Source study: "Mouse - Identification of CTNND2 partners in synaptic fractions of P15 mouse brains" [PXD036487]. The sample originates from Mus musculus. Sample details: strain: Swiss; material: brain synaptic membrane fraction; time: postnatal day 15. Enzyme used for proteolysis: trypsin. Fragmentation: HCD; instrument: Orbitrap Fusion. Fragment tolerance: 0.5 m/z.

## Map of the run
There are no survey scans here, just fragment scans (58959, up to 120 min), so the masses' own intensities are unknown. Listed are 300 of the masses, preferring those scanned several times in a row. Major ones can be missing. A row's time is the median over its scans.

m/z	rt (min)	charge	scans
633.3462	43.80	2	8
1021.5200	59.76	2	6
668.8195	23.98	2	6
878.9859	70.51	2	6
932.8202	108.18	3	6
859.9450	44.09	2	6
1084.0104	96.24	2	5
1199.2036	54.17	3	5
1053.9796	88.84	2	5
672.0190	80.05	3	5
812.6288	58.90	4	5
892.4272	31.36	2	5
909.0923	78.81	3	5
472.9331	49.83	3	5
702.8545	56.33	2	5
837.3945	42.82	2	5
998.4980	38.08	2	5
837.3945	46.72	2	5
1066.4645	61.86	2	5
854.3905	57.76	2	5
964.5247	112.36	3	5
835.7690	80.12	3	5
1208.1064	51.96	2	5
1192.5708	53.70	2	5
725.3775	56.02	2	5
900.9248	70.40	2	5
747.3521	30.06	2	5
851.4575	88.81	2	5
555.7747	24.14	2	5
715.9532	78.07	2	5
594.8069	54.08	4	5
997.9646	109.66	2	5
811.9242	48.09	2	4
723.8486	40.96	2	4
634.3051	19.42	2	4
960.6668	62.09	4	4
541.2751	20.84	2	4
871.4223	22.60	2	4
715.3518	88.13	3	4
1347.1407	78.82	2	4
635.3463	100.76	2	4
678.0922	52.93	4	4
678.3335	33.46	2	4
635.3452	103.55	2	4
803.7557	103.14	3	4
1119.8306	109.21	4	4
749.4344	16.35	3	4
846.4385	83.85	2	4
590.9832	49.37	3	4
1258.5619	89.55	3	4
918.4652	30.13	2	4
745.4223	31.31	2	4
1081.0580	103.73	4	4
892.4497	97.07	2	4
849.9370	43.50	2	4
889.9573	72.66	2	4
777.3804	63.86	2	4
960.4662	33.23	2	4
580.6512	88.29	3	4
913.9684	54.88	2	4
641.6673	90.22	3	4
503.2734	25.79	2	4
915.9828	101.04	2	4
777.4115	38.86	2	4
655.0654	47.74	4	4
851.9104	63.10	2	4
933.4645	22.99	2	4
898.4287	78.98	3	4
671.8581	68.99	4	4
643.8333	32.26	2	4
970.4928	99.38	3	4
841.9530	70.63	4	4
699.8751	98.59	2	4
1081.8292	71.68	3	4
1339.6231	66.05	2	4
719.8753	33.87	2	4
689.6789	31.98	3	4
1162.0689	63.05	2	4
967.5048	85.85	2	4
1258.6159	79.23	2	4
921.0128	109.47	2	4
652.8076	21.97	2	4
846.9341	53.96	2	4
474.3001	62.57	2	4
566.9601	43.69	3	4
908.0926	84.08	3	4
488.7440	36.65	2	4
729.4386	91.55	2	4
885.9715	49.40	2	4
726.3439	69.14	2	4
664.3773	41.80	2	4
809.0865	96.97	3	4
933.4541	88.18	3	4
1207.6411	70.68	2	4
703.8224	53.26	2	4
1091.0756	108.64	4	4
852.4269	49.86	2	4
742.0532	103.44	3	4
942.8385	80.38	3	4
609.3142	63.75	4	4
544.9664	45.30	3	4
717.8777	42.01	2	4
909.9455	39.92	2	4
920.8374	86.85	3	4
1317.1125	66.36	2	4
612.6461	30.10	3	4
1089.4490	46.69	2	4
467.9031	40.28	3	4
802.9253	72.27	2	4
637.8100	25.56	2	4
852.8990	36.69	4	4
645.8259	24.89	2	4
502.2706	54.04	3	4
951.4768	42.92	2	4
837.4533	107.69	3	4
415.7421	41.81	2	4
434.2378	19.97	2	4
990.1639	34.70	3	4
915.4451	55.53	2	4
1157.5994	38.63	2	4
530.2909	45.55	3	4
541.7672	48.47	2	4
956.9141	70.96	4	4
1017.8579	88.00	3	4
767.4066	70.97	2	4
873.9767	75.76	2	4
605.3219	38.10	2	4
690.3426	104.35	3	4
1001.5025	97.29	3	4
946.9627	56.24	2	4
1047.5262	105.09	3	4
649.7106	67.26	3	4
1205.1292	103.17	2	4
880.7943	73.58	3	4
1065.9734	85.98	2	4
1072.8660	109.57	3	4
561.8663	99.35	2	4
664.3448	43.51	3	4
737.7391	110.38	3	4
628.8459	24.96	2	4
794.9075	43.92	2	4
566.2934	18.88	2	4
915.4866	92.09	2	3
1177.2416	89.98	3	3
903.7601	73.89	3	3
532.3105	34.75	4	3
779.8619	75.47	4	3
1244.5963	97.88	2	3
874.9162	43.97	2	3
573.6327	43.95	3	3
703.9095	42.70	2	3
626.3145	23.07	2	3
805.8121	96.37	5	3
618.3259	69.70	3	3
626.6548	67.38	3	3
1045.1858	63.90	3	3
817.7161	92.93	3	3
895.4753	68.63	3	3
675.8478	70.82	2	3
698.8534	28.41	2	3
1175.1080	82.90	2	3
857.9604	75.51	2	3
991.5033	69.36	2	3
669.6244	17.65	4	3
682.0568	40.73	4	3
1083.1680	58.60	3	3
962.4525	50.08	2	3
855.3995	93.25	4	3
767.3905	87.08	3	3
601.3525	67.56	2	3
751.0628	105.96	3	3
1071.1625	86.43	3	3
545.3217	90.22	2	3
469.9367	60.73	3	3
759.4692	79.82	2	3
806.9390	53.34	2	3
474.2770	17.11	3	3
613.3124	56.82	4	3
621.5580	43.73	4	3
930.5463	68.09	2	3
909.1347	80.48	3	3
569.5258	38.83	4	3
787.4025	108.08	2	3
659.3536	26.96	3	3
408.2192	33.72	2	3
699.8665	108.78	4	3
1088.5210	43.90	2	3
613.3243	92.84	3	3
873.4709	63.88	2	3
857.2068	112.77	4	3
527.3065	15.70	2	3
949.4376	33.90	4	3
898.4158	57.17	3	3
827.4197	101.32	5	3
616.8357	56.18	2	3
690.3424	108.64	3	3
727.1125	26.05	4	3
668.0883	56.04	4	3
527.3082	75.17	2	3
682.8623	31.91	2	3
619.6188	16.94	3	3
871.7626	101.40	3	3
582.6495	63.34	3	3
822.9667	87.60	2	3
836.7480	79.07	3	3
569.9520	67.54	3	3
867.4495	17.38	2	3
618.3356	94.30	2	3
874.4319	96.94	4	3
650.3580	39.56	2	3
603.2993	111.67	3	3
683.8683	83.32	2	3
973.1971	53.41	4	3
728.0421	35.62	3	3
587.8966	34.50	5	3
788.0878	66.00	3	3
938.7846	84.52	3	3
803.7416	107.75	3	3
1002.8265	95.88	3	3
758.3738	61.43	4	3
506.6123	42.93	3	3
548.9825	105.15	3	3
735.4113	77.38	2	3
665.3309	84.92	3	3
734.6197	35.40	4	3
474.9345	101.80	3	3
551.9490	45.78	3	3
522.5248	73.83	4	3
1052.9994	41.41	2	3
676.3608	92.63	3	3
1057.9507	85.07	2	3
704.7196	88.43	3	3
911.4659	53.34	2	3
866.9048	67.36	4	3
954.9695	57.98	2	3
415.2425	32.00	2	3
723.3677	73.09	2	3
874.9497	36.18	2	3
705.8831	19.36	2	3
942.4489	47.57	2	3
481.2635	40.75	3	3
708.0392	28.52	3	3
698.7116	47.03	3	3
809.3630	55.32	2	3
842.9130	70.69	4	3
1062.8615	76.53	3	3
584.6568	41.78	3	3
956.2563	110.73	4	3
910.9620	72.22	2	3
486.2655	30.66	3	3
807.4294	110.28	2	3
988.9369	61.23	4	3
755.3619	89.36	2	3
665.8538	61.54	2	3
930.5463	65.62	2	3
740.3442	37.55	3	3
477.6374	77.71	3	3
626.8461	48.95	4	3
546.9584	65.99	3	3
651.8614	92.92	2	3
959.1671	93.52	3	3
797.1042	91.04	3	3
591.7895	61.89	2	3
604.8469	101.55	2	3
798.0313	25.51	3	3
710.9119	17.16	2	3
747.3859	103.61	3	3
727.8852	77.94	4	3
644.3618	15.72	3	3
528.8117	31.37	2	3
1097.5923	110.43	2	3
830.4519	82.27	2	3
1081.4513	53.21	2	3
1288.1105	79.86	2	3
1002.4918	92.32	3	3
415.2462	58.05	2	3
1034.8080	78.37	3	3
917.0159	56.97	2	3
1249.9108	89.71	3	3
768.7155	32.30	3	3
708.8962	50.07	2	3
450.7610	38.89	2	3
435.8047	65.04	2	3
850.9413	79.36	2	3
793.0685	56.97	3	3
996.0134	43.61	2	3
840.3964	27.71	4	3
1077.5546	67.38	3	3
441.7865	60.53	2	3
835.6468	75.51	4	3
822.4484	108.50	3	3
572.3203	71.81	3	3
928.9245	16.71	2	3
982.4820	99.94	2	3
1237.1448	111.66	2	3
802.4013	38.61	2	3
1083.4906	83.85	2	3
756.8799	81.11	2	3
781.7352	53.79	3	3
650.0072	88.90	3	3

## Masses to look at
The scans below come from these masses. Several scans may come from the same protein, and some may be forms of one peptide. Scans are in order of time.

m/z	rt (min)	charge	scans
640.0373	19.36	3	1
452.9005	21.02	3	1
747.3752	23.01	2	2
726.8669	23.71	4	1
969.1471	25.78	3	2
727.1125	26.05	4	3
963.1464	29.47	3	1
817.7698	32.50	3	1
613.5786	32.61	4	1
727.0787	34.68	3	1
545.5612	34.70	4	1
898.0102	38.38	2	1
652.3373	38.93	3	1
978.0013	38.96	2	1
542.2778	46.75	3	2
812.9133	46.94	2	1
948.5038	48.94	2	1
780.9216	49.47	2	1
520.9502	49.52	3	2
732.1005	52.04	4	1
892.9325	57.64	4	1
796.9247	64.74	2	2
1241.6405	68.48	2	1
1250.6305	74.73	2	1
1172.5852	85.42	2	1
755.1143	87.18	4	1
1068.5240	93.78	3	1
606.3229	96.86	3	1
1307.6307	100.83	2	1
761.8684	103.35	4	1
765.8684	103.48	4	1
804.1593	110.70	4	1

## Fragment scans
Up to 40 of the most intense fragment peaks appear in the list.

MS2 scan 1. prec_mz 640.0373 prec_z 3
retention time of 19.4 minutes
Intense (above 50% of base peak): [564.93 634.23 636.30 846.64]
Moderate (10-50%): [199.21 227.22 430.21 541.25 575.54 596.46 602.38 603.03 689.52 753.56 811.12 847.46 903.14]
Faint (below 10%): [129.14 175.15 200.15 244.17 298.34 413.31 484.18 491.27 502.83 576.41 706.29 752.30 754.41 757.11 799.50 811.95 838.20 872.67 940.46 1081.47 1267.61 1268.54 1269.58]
First choice: ILADKEVKRPQHSQLR - 0.99
From: Brefeldin A-inhibited guanine nucleotide-exchange protein 2 (Arfgef2, A2A5R2)
Annotation: 175.15: y1+, 199.21: a2+, 227.22: b2+, 298.34: b3+, 413.31: b4+, 541.25: b5+, 564.93: y14+++, 575.54: y9++, 596.46: y15-H2O+++, 602.38: y15+++, 634.23: p-H2O+++, 689.52: y11++, 753.56: y12++, 811.12: y13++, 846.64: y14++, 872.67: b15++, 903.14: y15++

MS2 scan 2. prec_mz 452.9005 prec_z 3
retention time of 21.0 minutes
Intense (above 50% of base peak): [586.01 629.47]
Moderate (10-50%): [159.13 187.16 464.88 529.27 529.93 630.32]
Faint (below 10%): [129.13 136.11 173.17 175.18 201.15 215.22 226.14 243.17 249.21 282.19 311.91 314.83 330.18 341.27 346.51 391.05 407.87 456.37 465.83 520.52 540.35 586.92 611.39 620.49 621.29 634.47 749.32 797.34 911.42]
First choice: VSLENGEAPRER - 0.99
From: Brefeldin A-inhibited guanine nucleotide-exchange protein 2 (Arfgef2, A2A5R2)
Annotation: 159.13: a2+, 175.18: y1+, 187.16: b2+, 282.19: b3-H2O+, 314.83: y5++, 391.05: y10+++, 407.87: y7++, 464.88: y8++, 520.52: y9-H2O++, 529.27: y9++, 540.35: y4-NH3+, 586.01: y10++, 611.39: y5-NH3+, 620.49: y11-H2O++, 629.47: y11++

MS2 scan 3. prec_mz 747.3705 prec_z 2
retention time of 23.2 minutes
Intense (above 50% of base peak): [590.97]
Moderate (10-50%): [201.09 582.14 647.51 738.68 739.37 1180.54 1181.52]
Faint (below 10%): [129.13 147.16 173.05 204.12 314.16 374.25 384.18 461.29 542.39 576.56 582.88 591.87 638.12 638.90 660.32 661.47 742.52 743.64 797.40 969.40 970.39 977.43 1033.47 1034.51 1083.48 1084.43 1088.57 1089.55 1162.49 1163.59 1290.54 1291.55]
First choice: AELPNGDHAQSGLGK - 0.99
From: Brefeldin A-inhibited guanine nucleotide-exchange protein 2 (Arfgef2, A2A5R2)
Annotation: 129.13: y1-H2O+, 147.16: y1+, 173.05: a2+, 201.09: b2+, 204.12: y2+, 314.16: b3+, 374.25: y4+, 461.29: y5+, 542.39: y11++, 582.14: b6+, 590.97: y12++, 647.51: y13++, 660.32: y7+, 661.47: y7+ iso1, 738.68: p-H2O++, 797.40: y8+, 969.40: y10+, 970.39: y10+ iso1, 1033.47: b10+, 1034.51: b10+ iso1, 1083.48: y11+, 1084.43: y11+ iso1, 1162.49: y12-H2O+, 1163.59: y12-NH3+, 1180.54: y12+, 1181.52: y12+ iso1, 1290.54: b13+

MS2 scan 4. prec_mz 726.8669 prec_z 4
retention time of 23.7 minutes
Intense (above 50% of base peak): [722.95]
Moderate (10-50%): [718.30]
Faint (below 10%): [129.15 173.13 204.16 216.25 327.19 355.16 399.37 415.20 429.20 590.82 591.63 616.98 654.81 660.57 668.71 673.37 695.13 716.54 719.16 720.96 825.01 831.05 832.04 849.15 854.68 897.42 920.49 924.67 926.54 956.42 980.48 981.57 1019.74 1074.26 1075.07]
First choice: QSQAQSKPTTPEKAELPNGDHAQSGLGK - 0.90
From: Brefeldin A-inhibited guanine nucleotide-exchange protein 2 (Arfgef2, A2A5R2)
Annotation: 129.15: y1-H2O+, 590.82: y12++, 616.98: y18+++, 716.54: y21+++, 831.05: y24+++, 897.42: y26+++, 924.67: y18++, 1074.26: y21++

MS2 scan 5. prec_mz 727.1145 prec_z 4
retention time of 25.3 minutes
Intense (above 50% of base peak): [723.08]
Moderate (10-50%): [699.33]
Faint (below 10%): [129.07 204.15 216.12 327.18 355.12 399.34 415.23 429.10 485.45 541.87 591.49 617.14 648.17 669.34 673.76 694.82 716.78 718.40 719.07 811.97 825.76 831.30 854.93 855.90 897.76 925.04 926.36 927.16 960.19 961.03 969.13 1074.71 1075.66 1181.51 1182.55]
Against scan 4, the neutral mass is about 0.99 Da heavier. Shared peaks include that scan's y18++, y18+++, y21+++ and y26+++.
First choice: QSQAQSKPTTPEKAELPN[+0.9840]GDHAQSGLGK - 0.90
From: Brefeldin A-inhibited guanine nucleotide-exchange protein 2 (Arfgef2, A2A5R2)
Annotation: 129.07: y1-H2O+, 216.12: b2+, 399.34: y8++, 415.23: b4+, 485.45: y10++, 591.49: y12++, 617.14: y18+++, 716.78: y21+++, 897.76: y26+++, 925.04: y18++, 960.19: b18-H2O++, 969.13: b18++

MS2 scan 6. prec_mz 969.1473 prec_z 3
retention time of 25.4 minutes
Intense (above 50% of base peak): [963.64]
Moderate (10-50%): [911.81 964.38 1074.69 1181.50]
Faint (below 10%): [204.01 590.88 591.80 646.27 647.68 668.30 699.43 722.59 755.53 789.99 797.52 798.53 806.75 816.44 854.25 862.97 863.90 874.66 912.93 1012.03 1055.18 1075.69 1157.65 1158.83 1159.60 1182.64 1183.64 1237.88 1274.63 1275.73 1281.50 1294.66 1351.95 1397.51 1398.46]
First choice: QSQAQSKPTTPEKAELPN[+0.9840]GDHAQSGLGK - 0.70; else QSQAQSKPTTPEKAELPNGDHAQ[+0.9840]SGLGK - 0.05
Localization is not certain.
From: Brefeldin A-inhibited guanine nucleotide-exchange protein 2 (Arfgef2, A2A5R2), if the peptide is right
Annotation (first sequence): 204.01: y2+, 806.75: b15++, 862.97: b16++, 911.81: b17++, 1055.18: b20++, 1074.69: y21++, 1181.50: y12+, 1182.64: y12+ iso1, 1294.66: y13+, 1351.95: b26++

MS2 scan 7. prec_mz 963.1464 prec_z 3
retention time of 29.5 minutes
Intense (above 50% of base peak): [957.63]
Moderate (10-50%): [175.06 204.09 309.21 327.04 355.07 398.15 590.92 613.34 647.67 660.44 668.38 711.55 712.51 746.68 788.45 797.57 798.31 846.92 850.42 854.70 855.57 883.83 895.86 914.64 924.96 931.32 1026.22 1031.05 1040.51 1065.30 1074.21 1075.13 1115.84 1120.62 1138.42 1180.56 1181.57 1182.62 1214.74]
Against scan 4, the neutral mass is about 17.02 Da lighter. Shared peaks include that scan's y12++, y18++ and y21++.
First choice: [-17.0265]-QSQAQSKPTTPEKAELPNGDHAQSGLGK - 0.90
From: Brefeldin A-inhibited guanine nucleotide-exchange protein 2 (Arfgef2, A2A5R2)
Annotation: 204.09: y2+, 309.21: b3-H2O+, 327.04: b3+, 398.15: b4+, 590.92: y12++, 613.34: b6+, 660.44: y7+, 711.55: y14++, 797.57: y8+, 798.31: b15++, 854.70: b16++ or y25+++, 914.64: b27+++, 924.96: y18++, 1040.51: b10+, 1074.21: y21++, 1120.62: b11-NH3+, 1138.42: y22++, 1180.56: y12+

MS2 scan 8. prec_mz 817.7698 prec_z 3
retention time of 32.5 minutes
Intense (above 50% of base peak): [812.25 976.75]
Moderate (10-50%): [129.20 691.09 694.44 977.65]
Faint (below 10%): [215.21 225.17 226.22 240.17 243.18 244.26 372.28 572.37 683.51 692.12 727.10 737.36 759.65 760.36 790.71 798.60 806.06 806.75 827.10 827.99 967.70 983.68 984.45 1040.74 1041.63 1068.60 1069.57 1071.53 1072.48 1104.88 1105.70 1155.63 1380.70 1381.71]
First choice: ELEKPMQSKPQSPVIQATAGSPK - 0.90
From: Brefeldin A-inhibited guanine nucleotide-exchange protein 2 (Arfgef2, A2A5R2)
Annotation: 129.20: y1-H2O+, 215.21: a2+, 225.17: b2-H2O+, 243.18: b2+, 244.26: y2+, 372.28: b3+, 683.51: b12-H2O++, 691.09: y14++, 694.44: y20+++, 759.65: y8+, 790.71: b14++, 798.60: y16++, 812.25: p-H2O+++, 967.70: y19-H2O++, 976.75: y19++, 1040.74: y20++, 1068.60: y11+, 1069.57: y11+ iso1, 1071.53: b9+, 1072.48: b9+ iso1, 1155.63: y12+, 1380.70: y14+, 1381.71: y14+ iso1

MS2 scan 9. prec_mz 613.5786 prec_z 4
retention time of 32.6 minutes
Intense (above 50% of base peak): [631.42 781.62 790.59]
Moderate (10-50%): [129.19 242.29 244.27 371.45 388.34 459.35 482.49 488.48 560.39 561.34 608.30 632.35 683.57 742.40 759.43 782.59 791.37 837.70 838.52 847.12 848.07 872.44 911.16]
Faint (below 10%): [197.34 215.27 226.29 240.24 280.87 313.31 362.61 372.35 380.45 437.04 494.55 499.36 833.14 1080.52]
The same neutral mass as scan 8, at another charge and at about the same time. The peaks in common include scan 8's b14++, y2+ and y8+.
First choice: ELEKPMQSKPQSPVIQATAGSPK - 0.90
From: Brefeldin A-inhibited guanine nucleotide-exchange protein 2 (Arfgef2, A2A5R2)
Annotation: 129.19: y1-H2O+, 215.27: a2+, 226.29: y2-H2O+, 244.27: y2+, 280.87: y6++, 313.31: y3-H2O+, 380.45: y8++, 388.34: y4+, 437.04: y9++, 459.35: y5+, 494.55: b13+++, 560.39: y6+, 561.34: y6+ iso1, 631.42: y7+, 632.35: y7+ iso1, 683.57: b12-H2O++, 742.40: y8-NH3+, 759.43: y8+, 781.62: b14-H2O++, 790.59: b14++, 847.12: b15++, 872.44: y9+, 911.16: b16++

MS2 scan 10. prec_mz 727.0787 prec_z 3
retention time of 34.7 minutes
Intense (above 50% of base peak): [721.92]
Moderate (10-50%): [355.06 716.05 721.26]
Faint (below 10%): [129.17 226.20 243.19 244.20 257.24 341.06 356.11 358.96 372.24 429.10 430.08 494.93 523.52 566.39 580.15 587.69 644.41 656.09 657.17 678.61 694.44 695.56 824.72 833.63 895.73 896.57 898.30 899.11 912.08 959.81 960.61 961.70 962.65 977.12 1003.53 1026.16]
First choice: QQKEIIEHGIELFNKKPK - 0.99
From: Brefeldin A-inhibited guanine nucleotide-exchange protein 2 (Arfgef2, A2A5R2)
Annotation: 244.20: y2+, 257.24: b2+, 355.06: y3-NH3+ or b9+++, 372.24: y3+, 587.69: y10++, 644.41: b11-H2O++, 656.09: y11++, 721.26: p-H2O+++, 833.63: y14++, 898.30: y15++

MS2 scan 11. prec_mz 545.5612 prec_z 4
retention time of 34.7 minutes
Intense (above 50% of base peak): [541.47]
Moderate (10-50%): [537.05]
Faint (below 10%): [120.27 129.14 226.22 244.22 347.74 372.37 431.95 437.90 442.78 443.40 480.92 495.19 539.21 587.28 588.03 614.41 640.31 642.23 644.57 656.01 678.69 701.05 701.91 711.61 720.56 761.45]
Same neutral mass as scan 10, in a different charge state and at about the same time. The peaks in common include scan 10's y2+, y10++ and y11++.
First choice: QQKEIIEHGIELFNKKPK - 0.99
From: Brefeldin A-inhibited guanine nucleotide-exchange protein 2 (Arfgef2, A2A5R2)
Annotation: 244.22: y2+, 541.47: p-H2O++++, 587.28: y10++, 614.41: y5+, 644.57: b11-H2O++, 656.01: y11++, 701.05: b12-H2O++, 720.56: y12++

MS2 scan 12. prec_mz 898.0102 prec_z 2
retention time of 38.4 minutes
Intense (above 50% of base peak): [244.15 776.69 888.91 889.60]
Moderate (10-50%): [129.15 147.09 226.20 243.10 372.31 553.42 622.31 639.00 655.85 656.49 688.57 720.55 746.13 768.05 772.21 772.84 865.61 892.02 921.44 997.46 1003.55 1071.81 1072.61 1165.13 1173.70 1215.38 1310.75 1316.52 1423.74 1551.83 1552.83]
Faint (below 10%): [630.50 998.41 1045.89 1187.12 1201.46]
Relative to scan 10, this peptide measures about 384.21 Da lighter. Shared peaks include scan 10's y2+, y3+ and y11++.
First choice: EIIEHGIELFNKKPK - 0.99
From: Brefeldin A-inhibited guanine nucleotide-exchange protein 2 (Arfgef2, A2A5R2)
Annotation: 129.15: y1-H2O+, 147.09: y1+, 226.20: y2-H2O+, 243.10: b2+, 244.15: y2+, 372.31: y3+, 622.31: b5+, 655.85: y11++, 720.55: y12++, 776.69: b13++ or y13++, 888.91: p-H2O++, 921.44: b8+, 1003.55: y8+, 1173.70: y10+, 1310.75: y11+, 1423.74: b12+, 1551.83: b13+, 1552.83: y13+

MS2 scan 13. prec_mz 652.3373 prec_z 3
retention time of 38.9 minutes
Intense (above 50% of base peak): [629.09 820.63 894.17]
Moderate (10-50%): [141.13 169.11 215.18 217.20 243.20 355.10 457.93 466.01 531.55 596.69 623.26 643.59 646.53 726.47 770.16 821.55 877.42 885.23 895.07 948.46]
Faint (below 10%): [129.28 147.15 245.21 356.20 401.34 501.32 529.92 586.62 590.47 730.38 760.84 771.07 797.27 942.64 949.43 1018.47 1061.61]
First choice: APFTSATHLDHVRPMFK - 0.90
From: Brefeldin A-inhibited guanine nucleotide-exchange protein 2 (Arfgef2, A2A5R2)
Annotation: 141.13: a2+, 147.15: y1+, 169.11: b2+, 457.93: y7++, 596.69: y15+++, 629.09: y16+++, 646.53: p-H2O+++, 726.47: y12++, 760.84: y13-H2O++, 770.16: y13++, 820.63: y14++, 894.17: y15++, 942.64: y16++

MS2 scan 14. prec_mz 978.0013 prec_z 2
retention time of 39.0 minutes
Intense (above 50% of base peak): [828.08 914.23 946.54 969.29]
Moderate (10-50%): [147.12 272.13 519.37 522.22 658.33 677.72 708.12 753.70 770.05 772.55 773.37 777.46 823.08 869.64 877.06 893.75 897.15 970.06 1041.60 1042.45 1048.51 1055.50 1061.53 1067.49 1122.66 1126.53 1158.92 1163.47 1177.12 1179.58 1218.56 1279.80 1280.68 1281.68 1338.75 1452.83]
First choice: APFTSATHLDHVRPMFK - 0.90
From: Brefeldin A-inhibited guanine nucleotide-exchange protein 2 (Arfgef2, A2A5R2)
Annotation: 147.12: y1+, 522.22: y4+, 658.33: b7-H2O+, 770.05: y13++, 777.46: y6+, 914.23: y7+, 969.29: p-H2O++, 1041.60: b10+, 1042.45: b10+ iso1, 1279.80: y10+

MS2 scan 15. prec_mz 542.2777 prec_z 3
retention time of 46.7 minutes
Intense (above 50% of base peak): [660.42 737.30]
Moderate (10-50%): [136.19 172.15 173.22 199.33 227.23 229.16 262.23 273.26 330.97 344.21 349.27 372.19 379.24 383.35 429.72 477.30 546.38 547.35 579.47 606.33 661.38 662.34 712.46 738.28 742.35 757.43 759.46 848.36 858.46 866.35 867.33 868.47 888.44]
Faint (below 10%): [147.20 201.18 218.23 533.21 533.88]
First choice: RLLYNVEMEQMAK - 0.99
From: Brefeldin A-inhibited guanine nucleotide-exchange protein 2 (Arfgef2, A2A5R2)
Annotation: 136.19: Y immonium, 147.20: y1+, 201.18: y2-NH3+, 218.23: y2+, 330.97: b5++, 349.27: y3+, 383.35: b3+, 477.30: y4+, 546.38: b4+, 547.35: b4+ iso1, 606.33: y5+, 660.42: b5+, 661.38: b5+ iso1, 737.30: y6+, 738.28: y6+ iso1, 759.46: b6+, 848.36: y7-H2O+, 866.35: y7+, 867.33: y7+ iso1, 888.44: b7+

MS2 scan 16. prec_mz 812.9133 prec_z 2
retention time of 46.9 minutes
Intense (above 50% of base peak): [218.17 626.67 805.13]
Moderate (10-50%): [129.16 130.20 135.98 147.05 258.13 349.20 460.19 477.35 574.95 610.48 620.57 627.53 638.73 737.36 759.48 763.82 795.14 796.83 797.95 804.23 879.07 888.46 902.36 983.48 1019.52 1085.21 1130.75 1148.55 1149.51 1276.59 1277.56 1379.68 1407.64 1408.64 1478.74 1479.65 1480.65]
The same neutral mass as scan 15, in a different charge state and at about the same time. Recurring here: scan 15's b6+, b7+, y1+, y2+, y3+, y4+ and y6+.
First choice: RLLYNVEMEQMAK - 0.99
From: Brefeldin A-inhibited guanine nucleotide-exchange protein 2 (Arfgef2, A2A5R2)
Annotation: 129.16: a1+, 135.98: Y immonium, 147.05: y1+, 218.17: y2+, 349.20: y3+, 460.19: y4-NH3+, 477.35: y4+, 574.95: b9++, 638.73: b10++, 737.36: y6+, 759.48: b6+, 804.23: p-H2O++, 888.46: b7+, 1019.52: b8+, 1148.55: b9+, 1149.51: b9+ iso1, 1276.59: b10+, 1379.68: a11+, 1407.64: b11+, 1408.64: b11+ iso1, 1478.74: b12+, 1479.65: b12+ iso1

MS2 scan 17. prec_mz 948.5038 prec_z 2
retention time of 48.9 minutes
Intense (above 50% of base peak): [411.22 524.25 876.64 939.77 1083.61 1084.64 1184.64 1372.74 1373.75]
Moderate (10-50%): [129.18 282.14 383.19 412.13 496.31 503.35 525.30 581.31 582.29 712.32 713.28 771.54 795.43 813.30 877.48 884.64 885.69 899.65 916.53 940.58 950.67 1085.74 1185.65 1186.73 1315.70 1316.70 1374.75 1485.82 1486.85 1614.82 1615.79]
First choice: SGHELGMTPLQELSLRK - 0.99
From: Brefeldin A-inhibited guanine nucleotide-exchange protein 2 (Arfgef2, A2A5R2)
Annotation: 129.18: y1-H2O+, 282.14: b3+, 383.19: a4+, 411.22: b4+, 412.13: b4+ iso1, 496.31: a5+, 503.35: y4+, 524.25: b5+, 525.30: b5+ iso1, 581.31: b6+, 582.29: b6+ iso1, 712.32: b7+, 713.28: b7+ iso1, 795.43: b8-H2O+, 813.30: b8+, 876.64: y15++, 939.77: p-H2O++, 1083.61: y9+, 1084.64: y9+ iso1, 1184.64: y10+, 1185.65: y10+ iso1, 1315.70: y11+, 1316.70: y11+ iso1, 1372.74: y12+, 1373.75: y12+ iso1, 1485.82: y13+, 1614.82: y14+, 1615.79: y14+ iso1

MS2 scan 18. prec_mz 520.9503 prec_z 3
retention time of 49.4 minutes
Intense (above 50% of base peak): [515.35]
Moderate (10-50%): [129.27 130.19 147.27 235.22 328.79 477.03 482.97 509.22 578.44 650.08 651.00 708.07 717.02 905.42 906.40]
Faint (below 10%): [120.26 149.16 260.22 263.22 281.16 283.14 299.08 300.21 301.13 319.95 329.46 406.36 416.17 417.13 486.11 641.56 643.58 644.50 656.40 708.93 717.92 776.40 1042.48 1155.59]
First choice: DFLRPFEHIMKK - 0.99
From: Brefeldin A-inhibited guanine nucleotide-exchange protein 2 (Arfgef2, A2A5R2)
Annotation: 120.26: F immonium, 129.27: y1-H2O+, 147.27: y1+, 235.22: a2+, 260.22: y4++, 263.22: b2+, 328.79: y5++, 406.36: y3+, 477.03: y11-H2O+++ or y11-NH3+++, 482.97: y11+++, 578.44: b9++, 650.08: y10++, 656.40: y5+, 708.07: b11++, 776.40: b6+, 905.42: b7+, 906.40: b7+ iso1, 1042.48: b8+, 1155.59: b9+

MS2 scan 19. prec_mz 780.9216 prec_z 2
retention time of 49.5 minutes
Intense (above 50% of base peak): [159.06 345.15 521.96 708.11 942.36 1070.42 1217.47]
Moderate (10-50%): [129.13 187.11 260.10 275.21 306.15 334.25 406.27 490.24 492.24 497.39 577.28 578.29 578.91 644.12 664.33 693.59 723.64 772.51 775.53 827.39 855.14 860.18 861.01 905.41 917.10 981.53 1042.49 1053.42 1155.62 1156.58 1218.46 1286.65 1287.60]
Same neutral mass as scan 18, in a different charge state and at about the same time. Recurring here: scan 18's b7+, b8+, b9+, b9++, b11++ and y3+.
First choice: DFLRPFEHIMKK - 0.99
From: Brefeldin A-inhibited guanine nucleotide-exchange protein 2 (Arfgef2, A2A5R2)
Annotation: 129.13: y1-H2O+, 275.21: y2+, 406.27: y3+, 521.96: b8++, 578.29: b9++, 644.12: b10++, 708.11: b11++, 723.64: y11++, 905.41: b7+, 1042.49: b8+, 1155.62: b9+, 1156.58: b9+ iso1, 1286.65: b10+, 1287.60: b10+ iso1

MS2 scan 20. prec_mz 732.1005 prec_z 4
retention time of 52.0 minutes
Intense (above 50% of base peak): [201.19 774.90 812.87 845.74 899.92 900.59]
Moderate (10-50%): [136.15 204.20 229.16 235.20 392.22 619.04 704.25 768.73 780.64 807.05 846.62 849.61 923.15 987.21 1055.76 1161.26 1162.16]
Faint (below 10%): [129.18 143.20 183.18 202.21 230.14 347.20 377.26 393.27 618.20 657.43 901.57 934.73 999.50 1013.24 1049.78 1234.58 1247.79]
First choice: DLYVNPNHQATLGQERLPDQEMGDGK - 0.90
From: Brefeldin A-inhibited guanine nucleotide-exchange protein 2 (Arfgef2, A2A5R2)
Annotation: 129.18: y1-H2O+, 136.15: Y immonium, 201.19: a2+, 204.20: y2+, 229.16: b2+, 392.22: b3+, 393.27: b3+ iso1, 618.20: y6-H2O+, 704.25: y19+++, 768.73: y21-H2O+++ or y21-NH3+++, 780.64: y14++, 812.87: y22+++, 845.74: y23+++, 899.92: y24+++, 923.15: y17++, 987.21: y18++, 1055.76: y19++, 1161.26: y21++

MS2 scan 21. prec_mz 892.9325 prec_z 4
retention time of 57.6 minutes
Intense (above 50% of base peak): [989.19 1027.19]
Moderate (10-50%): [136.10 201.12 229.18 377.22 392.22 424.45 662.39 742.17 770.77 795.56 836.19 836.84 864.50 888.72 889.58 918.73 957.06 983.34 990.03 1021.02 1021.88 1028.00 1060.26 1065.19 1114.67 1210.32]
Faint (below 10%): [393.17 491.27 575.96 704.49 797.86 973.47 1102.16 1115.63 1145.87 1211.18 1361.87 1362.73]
Against scan 20, this peptide measures about 643.33 Da heavier. Recurring here: that scan's b2+ and b3+. Shifted by that mass, divided by the ion's charge: that scan's y14++ to 1102.16 (y20++ here), y22+++ to 1027.19 (y28+++ here), y23+++ to 1060.26 (y29+++ here), y24+++ to 1114.67 (y30+++ here).
First choice: DLYVNPNHQATLGQERLPDQEMGDGKGLDMAR - 0.90
From: Brefeldin A-inhibited guanine nucleotide-exchange protein 2 (Arfgef2, A2A5R2)
Annotation: 136.10: Y immonium, 201.12: a2+, 229.18: b2+, 377.22: y3+, 392.22: b3+, 393.17: b3+ iso1, 424.45: y8++, 491.27: b4+, 575.96: y11++, 662.39: y6+, 704.49: y13++, 888.72: p-H2O++++, 918.73: y25+++ or b16++, 989.19: y27+++ or b27+++, 1027.19: y28+++, 1060.26: y29+++, 1102.16: y20++, 1114.67: y30+++, 1145.87: b20++, 1210.32: b21++, 1361.87: b24++

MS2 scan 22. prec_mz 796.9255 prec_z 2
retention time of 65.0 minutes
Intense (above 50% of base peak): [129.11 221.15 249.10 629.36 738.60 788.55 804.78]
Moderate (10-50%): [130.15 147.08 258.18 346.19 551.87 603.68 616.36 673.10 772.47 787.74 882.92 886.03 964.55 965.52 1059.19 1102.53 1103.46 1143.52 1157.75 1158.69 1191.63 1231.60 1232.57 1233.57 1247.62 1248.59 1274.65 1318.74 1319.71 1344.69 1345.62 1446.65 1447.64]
First choice: TFLEGFRLPGEAQK - 0.99
From: Brefeldin A-inhibited guanine nucleotide-exchange protein 2 (Arfgef2, A2A5R2)
Annotation: 129.11: y1-H2O+, 147.08: y1+, 221.15: a2+, 249.10: b2+, 346.19: y3+, 551.87: y10++, 616.36: y11++, 629.36: y6+, 673.10: y12++, 787.74: p-H2O++, 964.55: b8+, 965.52: b8+ iso1, 1102.53: y10+, 1103.46: y10+ iso1, 1231.60: y11+, 1232.57: y11+ iso1, 1247.62: b11+, 1248.59: b11+ iso1, 1318.74: b12+, 1319.71: b12+ iso1, 1344.69: y12+, 1345.62: y12+ iso1, 1446.65: b13+, 1447.64: b13+ iso1

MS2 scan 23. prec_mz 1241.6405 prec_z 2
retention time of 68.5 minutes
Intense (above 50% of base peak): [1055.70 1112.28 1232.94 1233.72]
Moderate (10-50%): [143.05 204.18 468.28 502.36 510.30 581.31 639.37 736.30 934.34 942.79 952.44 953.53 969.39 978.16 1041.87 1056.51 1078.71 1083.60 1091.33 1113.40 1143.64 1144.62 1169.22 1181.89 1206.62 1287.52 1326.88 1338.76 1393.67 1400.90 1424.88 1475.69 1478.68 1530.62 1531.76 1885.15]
First choice: TLITVAHTDGNYLGNSWHEILK - 0.90
From: Brefeldin A-inhibited guanine nucleotide-exchange protein 2 (Arfgef2, A2A5R2) (or a close relative)
Annotation: 502.36: y4+, 510.30: b5-H2O+, 581.31: b6-H2O+, 639.37: y5+, 736.30: b7+, 934.34: b9-H2O+, 942.79: y16++, 952.44: b9+, 953.53: b9+ iso1, 978.16: y17++, 1055.70: b19++, 1083.60: y9+, 1112.28: b20++, 1232.94: p-H2O++, 1530.62: y13+, 1531.76: y13+ iso1

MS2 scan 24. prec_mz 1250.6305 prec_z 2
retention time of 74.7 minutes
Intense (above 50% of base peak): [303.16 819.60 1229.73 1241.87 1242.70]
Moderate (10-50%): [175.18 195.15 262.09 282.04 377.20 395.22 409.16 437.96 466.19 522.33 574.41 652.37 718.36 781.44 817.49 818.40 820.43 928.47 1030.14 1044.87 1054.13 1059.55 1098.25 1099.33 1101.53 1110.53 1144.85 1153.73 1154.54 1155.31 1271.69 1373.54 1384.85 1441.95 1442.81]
First choice: GHSLAGEEFMGLGLGNLVSGGVDKR - 0.99
From: Brefeldin A-inhibited guanine nucleotide-exchange protein 2 (Arfgef2, A2A5R2)
Annotation: 175.18: y1+, 195.15: b2+, 282.04: b3+, 303.16: y2+, 377.20: b4-H2O+, 395.22: b4+, 466.19: b5+, 574.41: y5+, 652.37: b7+, 718.36: y7+, 781.44: b8+, 817.49: y8+, 818.40: y8+ iso1, 928.47: b9+, 1044.87: y10+ or y21-H2O++, 1059.55: b10+, 1101.53: y11+, 1110.53: y22++, 1144.85: y23-H2O++, 1153.73: y23++, 1229.73: b12+, 1241.87: p-H2O++, 1271.69: y13+, 1384.85: y14+, 1441.95: y15+, 1442.81: y15+ iso1

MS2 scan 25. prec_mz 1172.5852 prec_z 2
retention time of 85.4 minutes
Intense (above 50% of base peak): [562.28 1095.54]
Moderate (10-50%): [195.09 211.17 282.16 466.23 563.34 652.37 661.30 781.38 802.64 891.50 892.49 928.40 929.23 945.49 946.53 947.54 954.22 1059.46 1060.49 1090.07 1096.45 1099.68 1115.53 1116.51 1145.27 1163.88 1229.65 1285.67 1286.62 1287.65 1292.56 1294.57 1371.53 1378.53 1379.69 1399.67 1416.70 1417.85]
Against scan 24, the neutral mass is about 156.09 Da lighter. Recurring here: that scan's b2+, b3+, b5+, b7+, b8+, b9+, b10+ and b12+. Shifted by that mass: that scan's y7+ to 562.28 (y6+ here), y8+ to 661.30 (y7+ here), y11+ to 945.49 (y10+ here), y13+ to 1115.53 (y12+ here), y15+ to 1285.67 (y14+ here).
First choice: GHSLAGEEFMGLGLGNLVSGGVDK - 0.99
From: Brefeldin A-inhibited guanine nucleotide-exchange protein 2 (Arfgef2, A2A5R2)
Annotation: 195.09: b2+, 282.16: b3+, 466.23: b5+, 562.28: y6+, 563.34: y6+ iso1, 652.37: b7+, 661.30: y7+, 781.38: b8+, 928.40: b9+, 945.49: y10+, 1059.46: b10+, 1060.49: b10+ iso1, 1099.68: b23++, 1115.53: y12+, 1116.51: b11+, 1163.88: p-H2O++, 1229.65: b12+, 1285.67: y14+, 1286.62: b13+, 1287.65: b13+ iso1, 1399.67: b14+, 1416.70: y15+, 1417.85: y15+ iso1

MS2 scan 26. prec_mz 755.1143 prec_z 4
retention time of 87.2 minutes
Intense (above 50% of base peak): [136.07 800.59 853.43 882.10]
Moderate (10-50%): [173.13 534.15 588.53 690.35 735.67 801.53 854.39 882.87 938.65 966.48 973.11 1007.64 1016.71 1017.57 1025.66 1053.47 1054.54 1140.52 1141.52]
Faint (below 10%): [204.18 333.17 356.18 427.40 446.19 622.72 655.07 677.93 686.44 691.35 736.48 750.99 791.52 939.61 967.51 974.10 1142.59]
First choice: MNRGINDSKDLPEEYLSSIYDEIEGK isolated at M+2 - 0.99
From: Brefeldin A-inhibited guanine nucleotide-exchange protein 2 (Arfgef2, A2A5R2)
Annotation: 136.07: Y immonium, 204.18: y2+, 333.17: y3+, 427.40: y7++, 446.19: y4+, 534.15: b14+++, 588.53: b15+++, 655.07: b17+++, 686.44: b6+, 690.35: y6+, 691.35: y6+ iso1, 735.67: b13++, 791.52: b14-H2O++, 800.59: b14++, 853.43: y7+, 854.39: y7+ iso1, 882.10: b15++, 938.65: b16++, 966.48: y8+, 967.51: y8+ iso1, 973.11: b17-H2O++, 1016.71: b18-H2O++, 1025.66: b18++, 1053.47: y9+, 1054.54: y9+ iso1, 1140.52: y10+, 1141.52: y10+ iso1

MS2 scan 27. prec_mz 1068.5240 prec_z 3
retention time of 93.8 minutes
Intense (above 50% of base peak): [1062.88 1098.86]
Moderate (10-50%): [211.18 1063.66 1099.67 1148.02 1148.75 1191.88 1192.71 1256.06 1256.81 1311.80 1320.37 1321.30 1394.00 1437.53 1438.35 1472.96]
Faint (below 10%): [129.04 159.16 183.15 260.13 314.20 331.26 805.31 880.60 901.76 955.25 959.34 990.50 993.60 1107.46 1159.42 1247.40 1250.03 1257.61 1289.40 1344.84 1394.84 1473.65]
First choice: QMASFQESVGETSSQSVVVAVDRIFTGSTR - 0.90
From: Brefeldin A-inhibited guanine nucleotide-exchange protein 2 (Arfgef2, A2A5R2)
Annotation: 260.13: b2+, 314.20: b3-NH3+, 331.26: b3+, 805.31: b7-NH3+, 880.60: y25+++, 955.25: y18++, 990.50: b9-H2O+, 1062.88: p-H2O+++, 1098.86: y21++, 1148.02: y22++, 1191.88: y23++, 1247.40: y24-H2O++, 1256.06: y24++, 1320.37: y25++, 1394.00: y26++, 1437.53: y27++, 1472.96: y28++

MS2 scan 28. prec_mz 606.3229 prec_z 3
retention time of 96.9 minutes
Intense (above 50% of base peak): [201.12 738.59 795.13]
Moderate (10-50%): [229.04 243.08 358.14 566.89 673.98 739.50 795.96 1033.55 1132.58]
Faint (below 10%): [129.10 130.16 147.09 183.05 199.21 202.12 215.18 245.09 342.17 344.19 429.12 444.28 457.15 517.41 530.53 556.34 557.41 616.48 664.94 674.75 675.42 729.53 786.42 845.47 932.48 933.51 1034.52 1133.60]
First choice: DILEDVVTSAVKEAAEK - 0.99
From: Brefeldin A-inhibited guanine nucleotide-exchange protein 2 (Arfgef2, A2A5R2)
Annotation: 129.10: y1-H2O+, 147.09: y1+, 201.12: a2+, 229.04: b2+, 342.17: b3+, 517.41: y10++, 566.89: y11++, 616.48: y12++, 664.94: y13-H2O++, 673.98: y13++, 675.42: y6+, 729.53: y14-H2O++, 738.59: y14++, 795.13: y15++, 845.47: y8+, 932.48: y9+, 933.51: y9+ iso1, 1033.55: y10+, 1034.52: y10+ iso1, 1132.58: y11+, 1133.60: y11+ iso1

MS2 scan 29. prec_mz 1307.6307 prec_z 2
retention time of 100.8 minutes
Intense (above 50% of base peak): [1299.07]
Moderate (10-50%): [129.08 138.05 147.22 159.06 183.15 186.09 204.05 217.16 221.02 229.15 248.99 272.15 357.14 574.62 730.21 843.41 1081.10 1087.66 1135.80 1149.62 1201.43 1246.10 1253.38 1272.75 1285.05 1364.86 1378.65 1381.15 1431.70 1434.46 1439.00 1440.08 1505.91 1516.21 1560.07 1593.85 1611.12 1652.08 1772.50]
First choice: GINDSKDLPEEYLSSIYDEIEGK - 0.60
From: Brefeldin A-inhibited guanine nucleotide-exchange protein 2 (Arfgef2, A2A5R2), if the peptide is right
Annotation: 129.08: y1-H2O+, 147.22: y1+, 186.09: y2-H2O+, 204.05: y2+, 730.21: b7+, 843.41: b8+, 1253.38: y11+

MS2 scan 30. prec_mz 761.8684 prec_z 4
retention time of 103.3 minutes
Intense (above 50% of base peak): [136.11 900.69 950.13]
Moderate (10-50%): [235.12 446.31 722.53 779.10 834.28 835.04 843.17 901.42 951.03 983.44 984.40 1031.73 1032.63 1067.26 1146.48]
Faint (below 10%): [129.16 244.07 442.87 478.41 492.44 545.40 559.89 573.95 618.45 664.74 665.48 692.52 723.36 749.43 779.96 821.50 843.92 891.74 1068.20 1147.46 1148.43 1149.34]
First choice: FNKEVMYAYVDQLDFCEKEFVSALR - 0.99
From: Brefeldin A-inhibited guanine nucleotide-exchange protein 2 (Arfgef2, A2A5R2)
Annotation: 136.11: Y immonium, 244.07: b2-H2O+, 446.31: y4+, 492.44: b8++, 545.40: y5+, 573.95: b9++, 618.45: b5+, 664.74: y11++, 692.52: y6+, 722.53: y12++, 749.43: b6+, 779.10: y13++, 821.50: y7+, 834.28: b20+++ or y14-H2O++, 843.17: y14++, 900.69: y15++, 950.13: y16++, 983.44: b8+, 984.40: b8+ iso1, 1031.73: y17++, 1067.26: y18++, 1146.48: b9+, 1147.46: b9+ iso1

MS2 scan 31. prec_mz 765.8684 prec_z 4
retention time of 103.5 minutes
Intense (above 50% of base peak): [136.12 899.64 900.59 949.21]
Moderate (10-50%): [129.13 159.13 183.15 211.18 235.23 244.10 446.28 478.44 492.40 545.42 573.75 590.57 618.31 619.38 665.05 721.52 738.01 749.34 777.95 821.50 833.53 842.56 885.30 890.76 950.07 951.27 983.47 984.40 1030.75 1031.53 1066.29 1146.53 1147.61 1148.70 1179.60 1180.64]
Relative to scan 30, this peptide measures about 16.00 Da heavier. Shared peaks include that scan's b5+, y4+, y5+, y7+ and y11++.
First choice: FNKEVM[+15.9949]YAYVDQLDFCEKEFVSALR - 0.99
From: Brefeldin A-inhibited guanine nucleotide-exchange protein 2 (Arfgef2, A2A5R2)
Annotation: 136.12: Y immonium, 244.10: b2-H2O+, 446.28: y4+, 545.42: y5+, 618.31: b5+, 665.05: y11++, 821.50: y7+

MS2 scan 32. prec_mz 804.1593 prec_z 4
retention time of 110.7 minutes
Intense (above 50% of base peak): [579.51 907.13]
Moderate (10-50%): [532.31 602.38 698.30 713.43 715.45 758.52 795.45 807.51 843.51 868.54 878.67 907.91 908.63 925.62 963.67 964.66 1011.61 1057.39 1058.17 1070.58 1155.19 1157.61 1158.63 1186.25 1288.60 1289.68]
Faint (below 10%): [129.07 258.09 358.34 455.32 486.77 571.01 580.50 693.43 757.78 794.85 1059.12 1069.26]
First choice: RGIQFLQEQGMLGAAVEDIAQFLHQEER - 0.99
From: Brefeldin A-inhibited guanine nucleotide-exchange protein 2 (Arfgef2, A2A5R2)
Annotation: 129.07: a1+, 358.34: b6++, 455.32: b4+, 486.77: b8++, 579.51: b10++ or y9++, 602.38: b5+, 693.43: y11++, 698.30: y5+, 715.45: b6+, 807.51: y13++, 843.51: b7+, 878.67: y15++, 907.13: y16++, 963.67: y17++, 1057.39: y19++, 1157.61: y9+ or b10+, 1186.25: y21++, 1288.60: b11+, 1289.68: b11+ iso1

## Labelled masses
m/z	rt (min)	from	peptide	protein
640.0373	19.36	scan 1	ILADKEVKRPQHSQLR	Arfgef2
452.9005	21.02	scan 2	VSLENGEAPRER	Arfgef2
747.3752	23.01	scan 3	AELPNGDHAQSGLGK	Arfgef2
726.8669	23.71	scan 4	QSQAQSKPTTPEKAELPNGDHAQSGLGK	Arfgef2
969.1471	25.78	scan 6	QSQAQSKPTTPEKAELPN[+0.9840]GDHAQSGLGK (uncertain)	Arfgef2, if the peptide is right
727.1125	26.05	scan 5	QSQAQSKPTTPEKAELPN[+0.9840]GDHAQSGLGK	Arfgef2
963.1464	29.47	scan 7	[-17.0265]-QSQAQSKPTTPEKAELPNGDHAQSGLGK	Arfgef2
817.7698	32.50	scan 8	ELEKPMQSKPQSPVIQATAGSPK	Arfgef2
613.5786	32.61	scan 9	ELEKPMQSKPQSPVIQATAGSPK	Arfgef2
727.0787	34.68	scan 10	QQKEIIEHGIELFNKKPK	Arfgef2
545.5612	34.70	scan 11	QQKEIIEHGIELFNKKPK	Arfgef2
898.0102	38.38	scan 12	EIIEHGIELFNKKPK	Arfgef2
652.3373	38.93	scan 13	APFTSATHLDHVRPMFK	Arfgef2
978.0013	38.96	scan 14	APFTSATHLDHVRPMFK	Arfgef2
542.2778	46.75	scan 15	RLLYNVEMEQMAK	Arfgef2
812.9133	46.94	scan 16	RLLYNVEMEQMAK	Arfgef2
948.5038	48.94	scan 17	SGHELGMTPLQELSLRK	Arfgef2
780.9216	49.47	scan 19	DFLRPFEHIMKK	Arfgef2
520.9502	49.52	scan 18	DFLRPFEHIMKK	Arfgef2
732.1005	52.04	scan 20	DLYVNPNHQATLGQERLPDQEMGDGK	Arfgef2
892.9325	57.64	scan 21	DLYVNPNHQATLGQERLPDQEMGDGKGLDMAR	Arfgef2
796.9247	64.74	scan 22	TFLEGFRLPGEAQK	Arfgef2
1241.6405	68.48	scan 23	TLITVAHTDGNYLGNSWHEILK	Arfgef2 (or a close relative)
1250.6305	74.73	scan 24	GHSLAGEEFMGLGLGNLVSGGVDKR	Arfgef2
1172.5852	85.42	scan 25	GHSLAGEEFMGLGLGNLVSGGVDK	Arfgef2
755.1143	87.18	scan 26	MNRGINDSKDLPEEYLSSIYDEIEGK isolated at M+2	Arfgef2
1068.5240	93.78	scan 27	QMASFQESVGETSSQSVVVAVDRIFTGSTR	Arfgef2
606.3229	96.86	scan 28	DILEDVVTSAVKEAAEK	Arfgef2
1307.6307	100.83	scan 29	GINDSKDLPEEYLSSIYDEIEGK (uncertain)	Arfgef2, if the peptide is right
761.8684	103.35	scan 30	FNKEVMYAYVDQLDFCEKEFVSALR	Arfgef2
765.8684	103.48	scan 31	FNKEVM[+15.9949]YAYVDQLDFCEKEFVSALR	Arfgef2
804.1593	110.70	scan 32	RGIQFLQEQGMLGAAVEDIAQFLHQEER	Arfgef2

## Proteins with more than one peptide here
- Scans 1, 2, 3, 4, 5, 7, 8, 9, 10, 11, 12, 13, 14, 15, 16, 17, 18, 19, 20, 21, 22, 23, 24, 25, 26, 27, 28, 30, 31 and 32: 22 peptides of Brefeldin A-inhibited guanine nucleotide-exchange protein 2 (Arfgef2, A2A5R2). These scans cover residues 18-33, 207-229, 235-274, 298-314, 552-568, 587-618, 649-694, 710-748, 807-832, 860-872, 886-902, 980-1001, 1034-1088 and 1189-1200 of its 1792 residues. 1 of the peptides could also come from a close relative. Scans 6 and 29 may belong here too.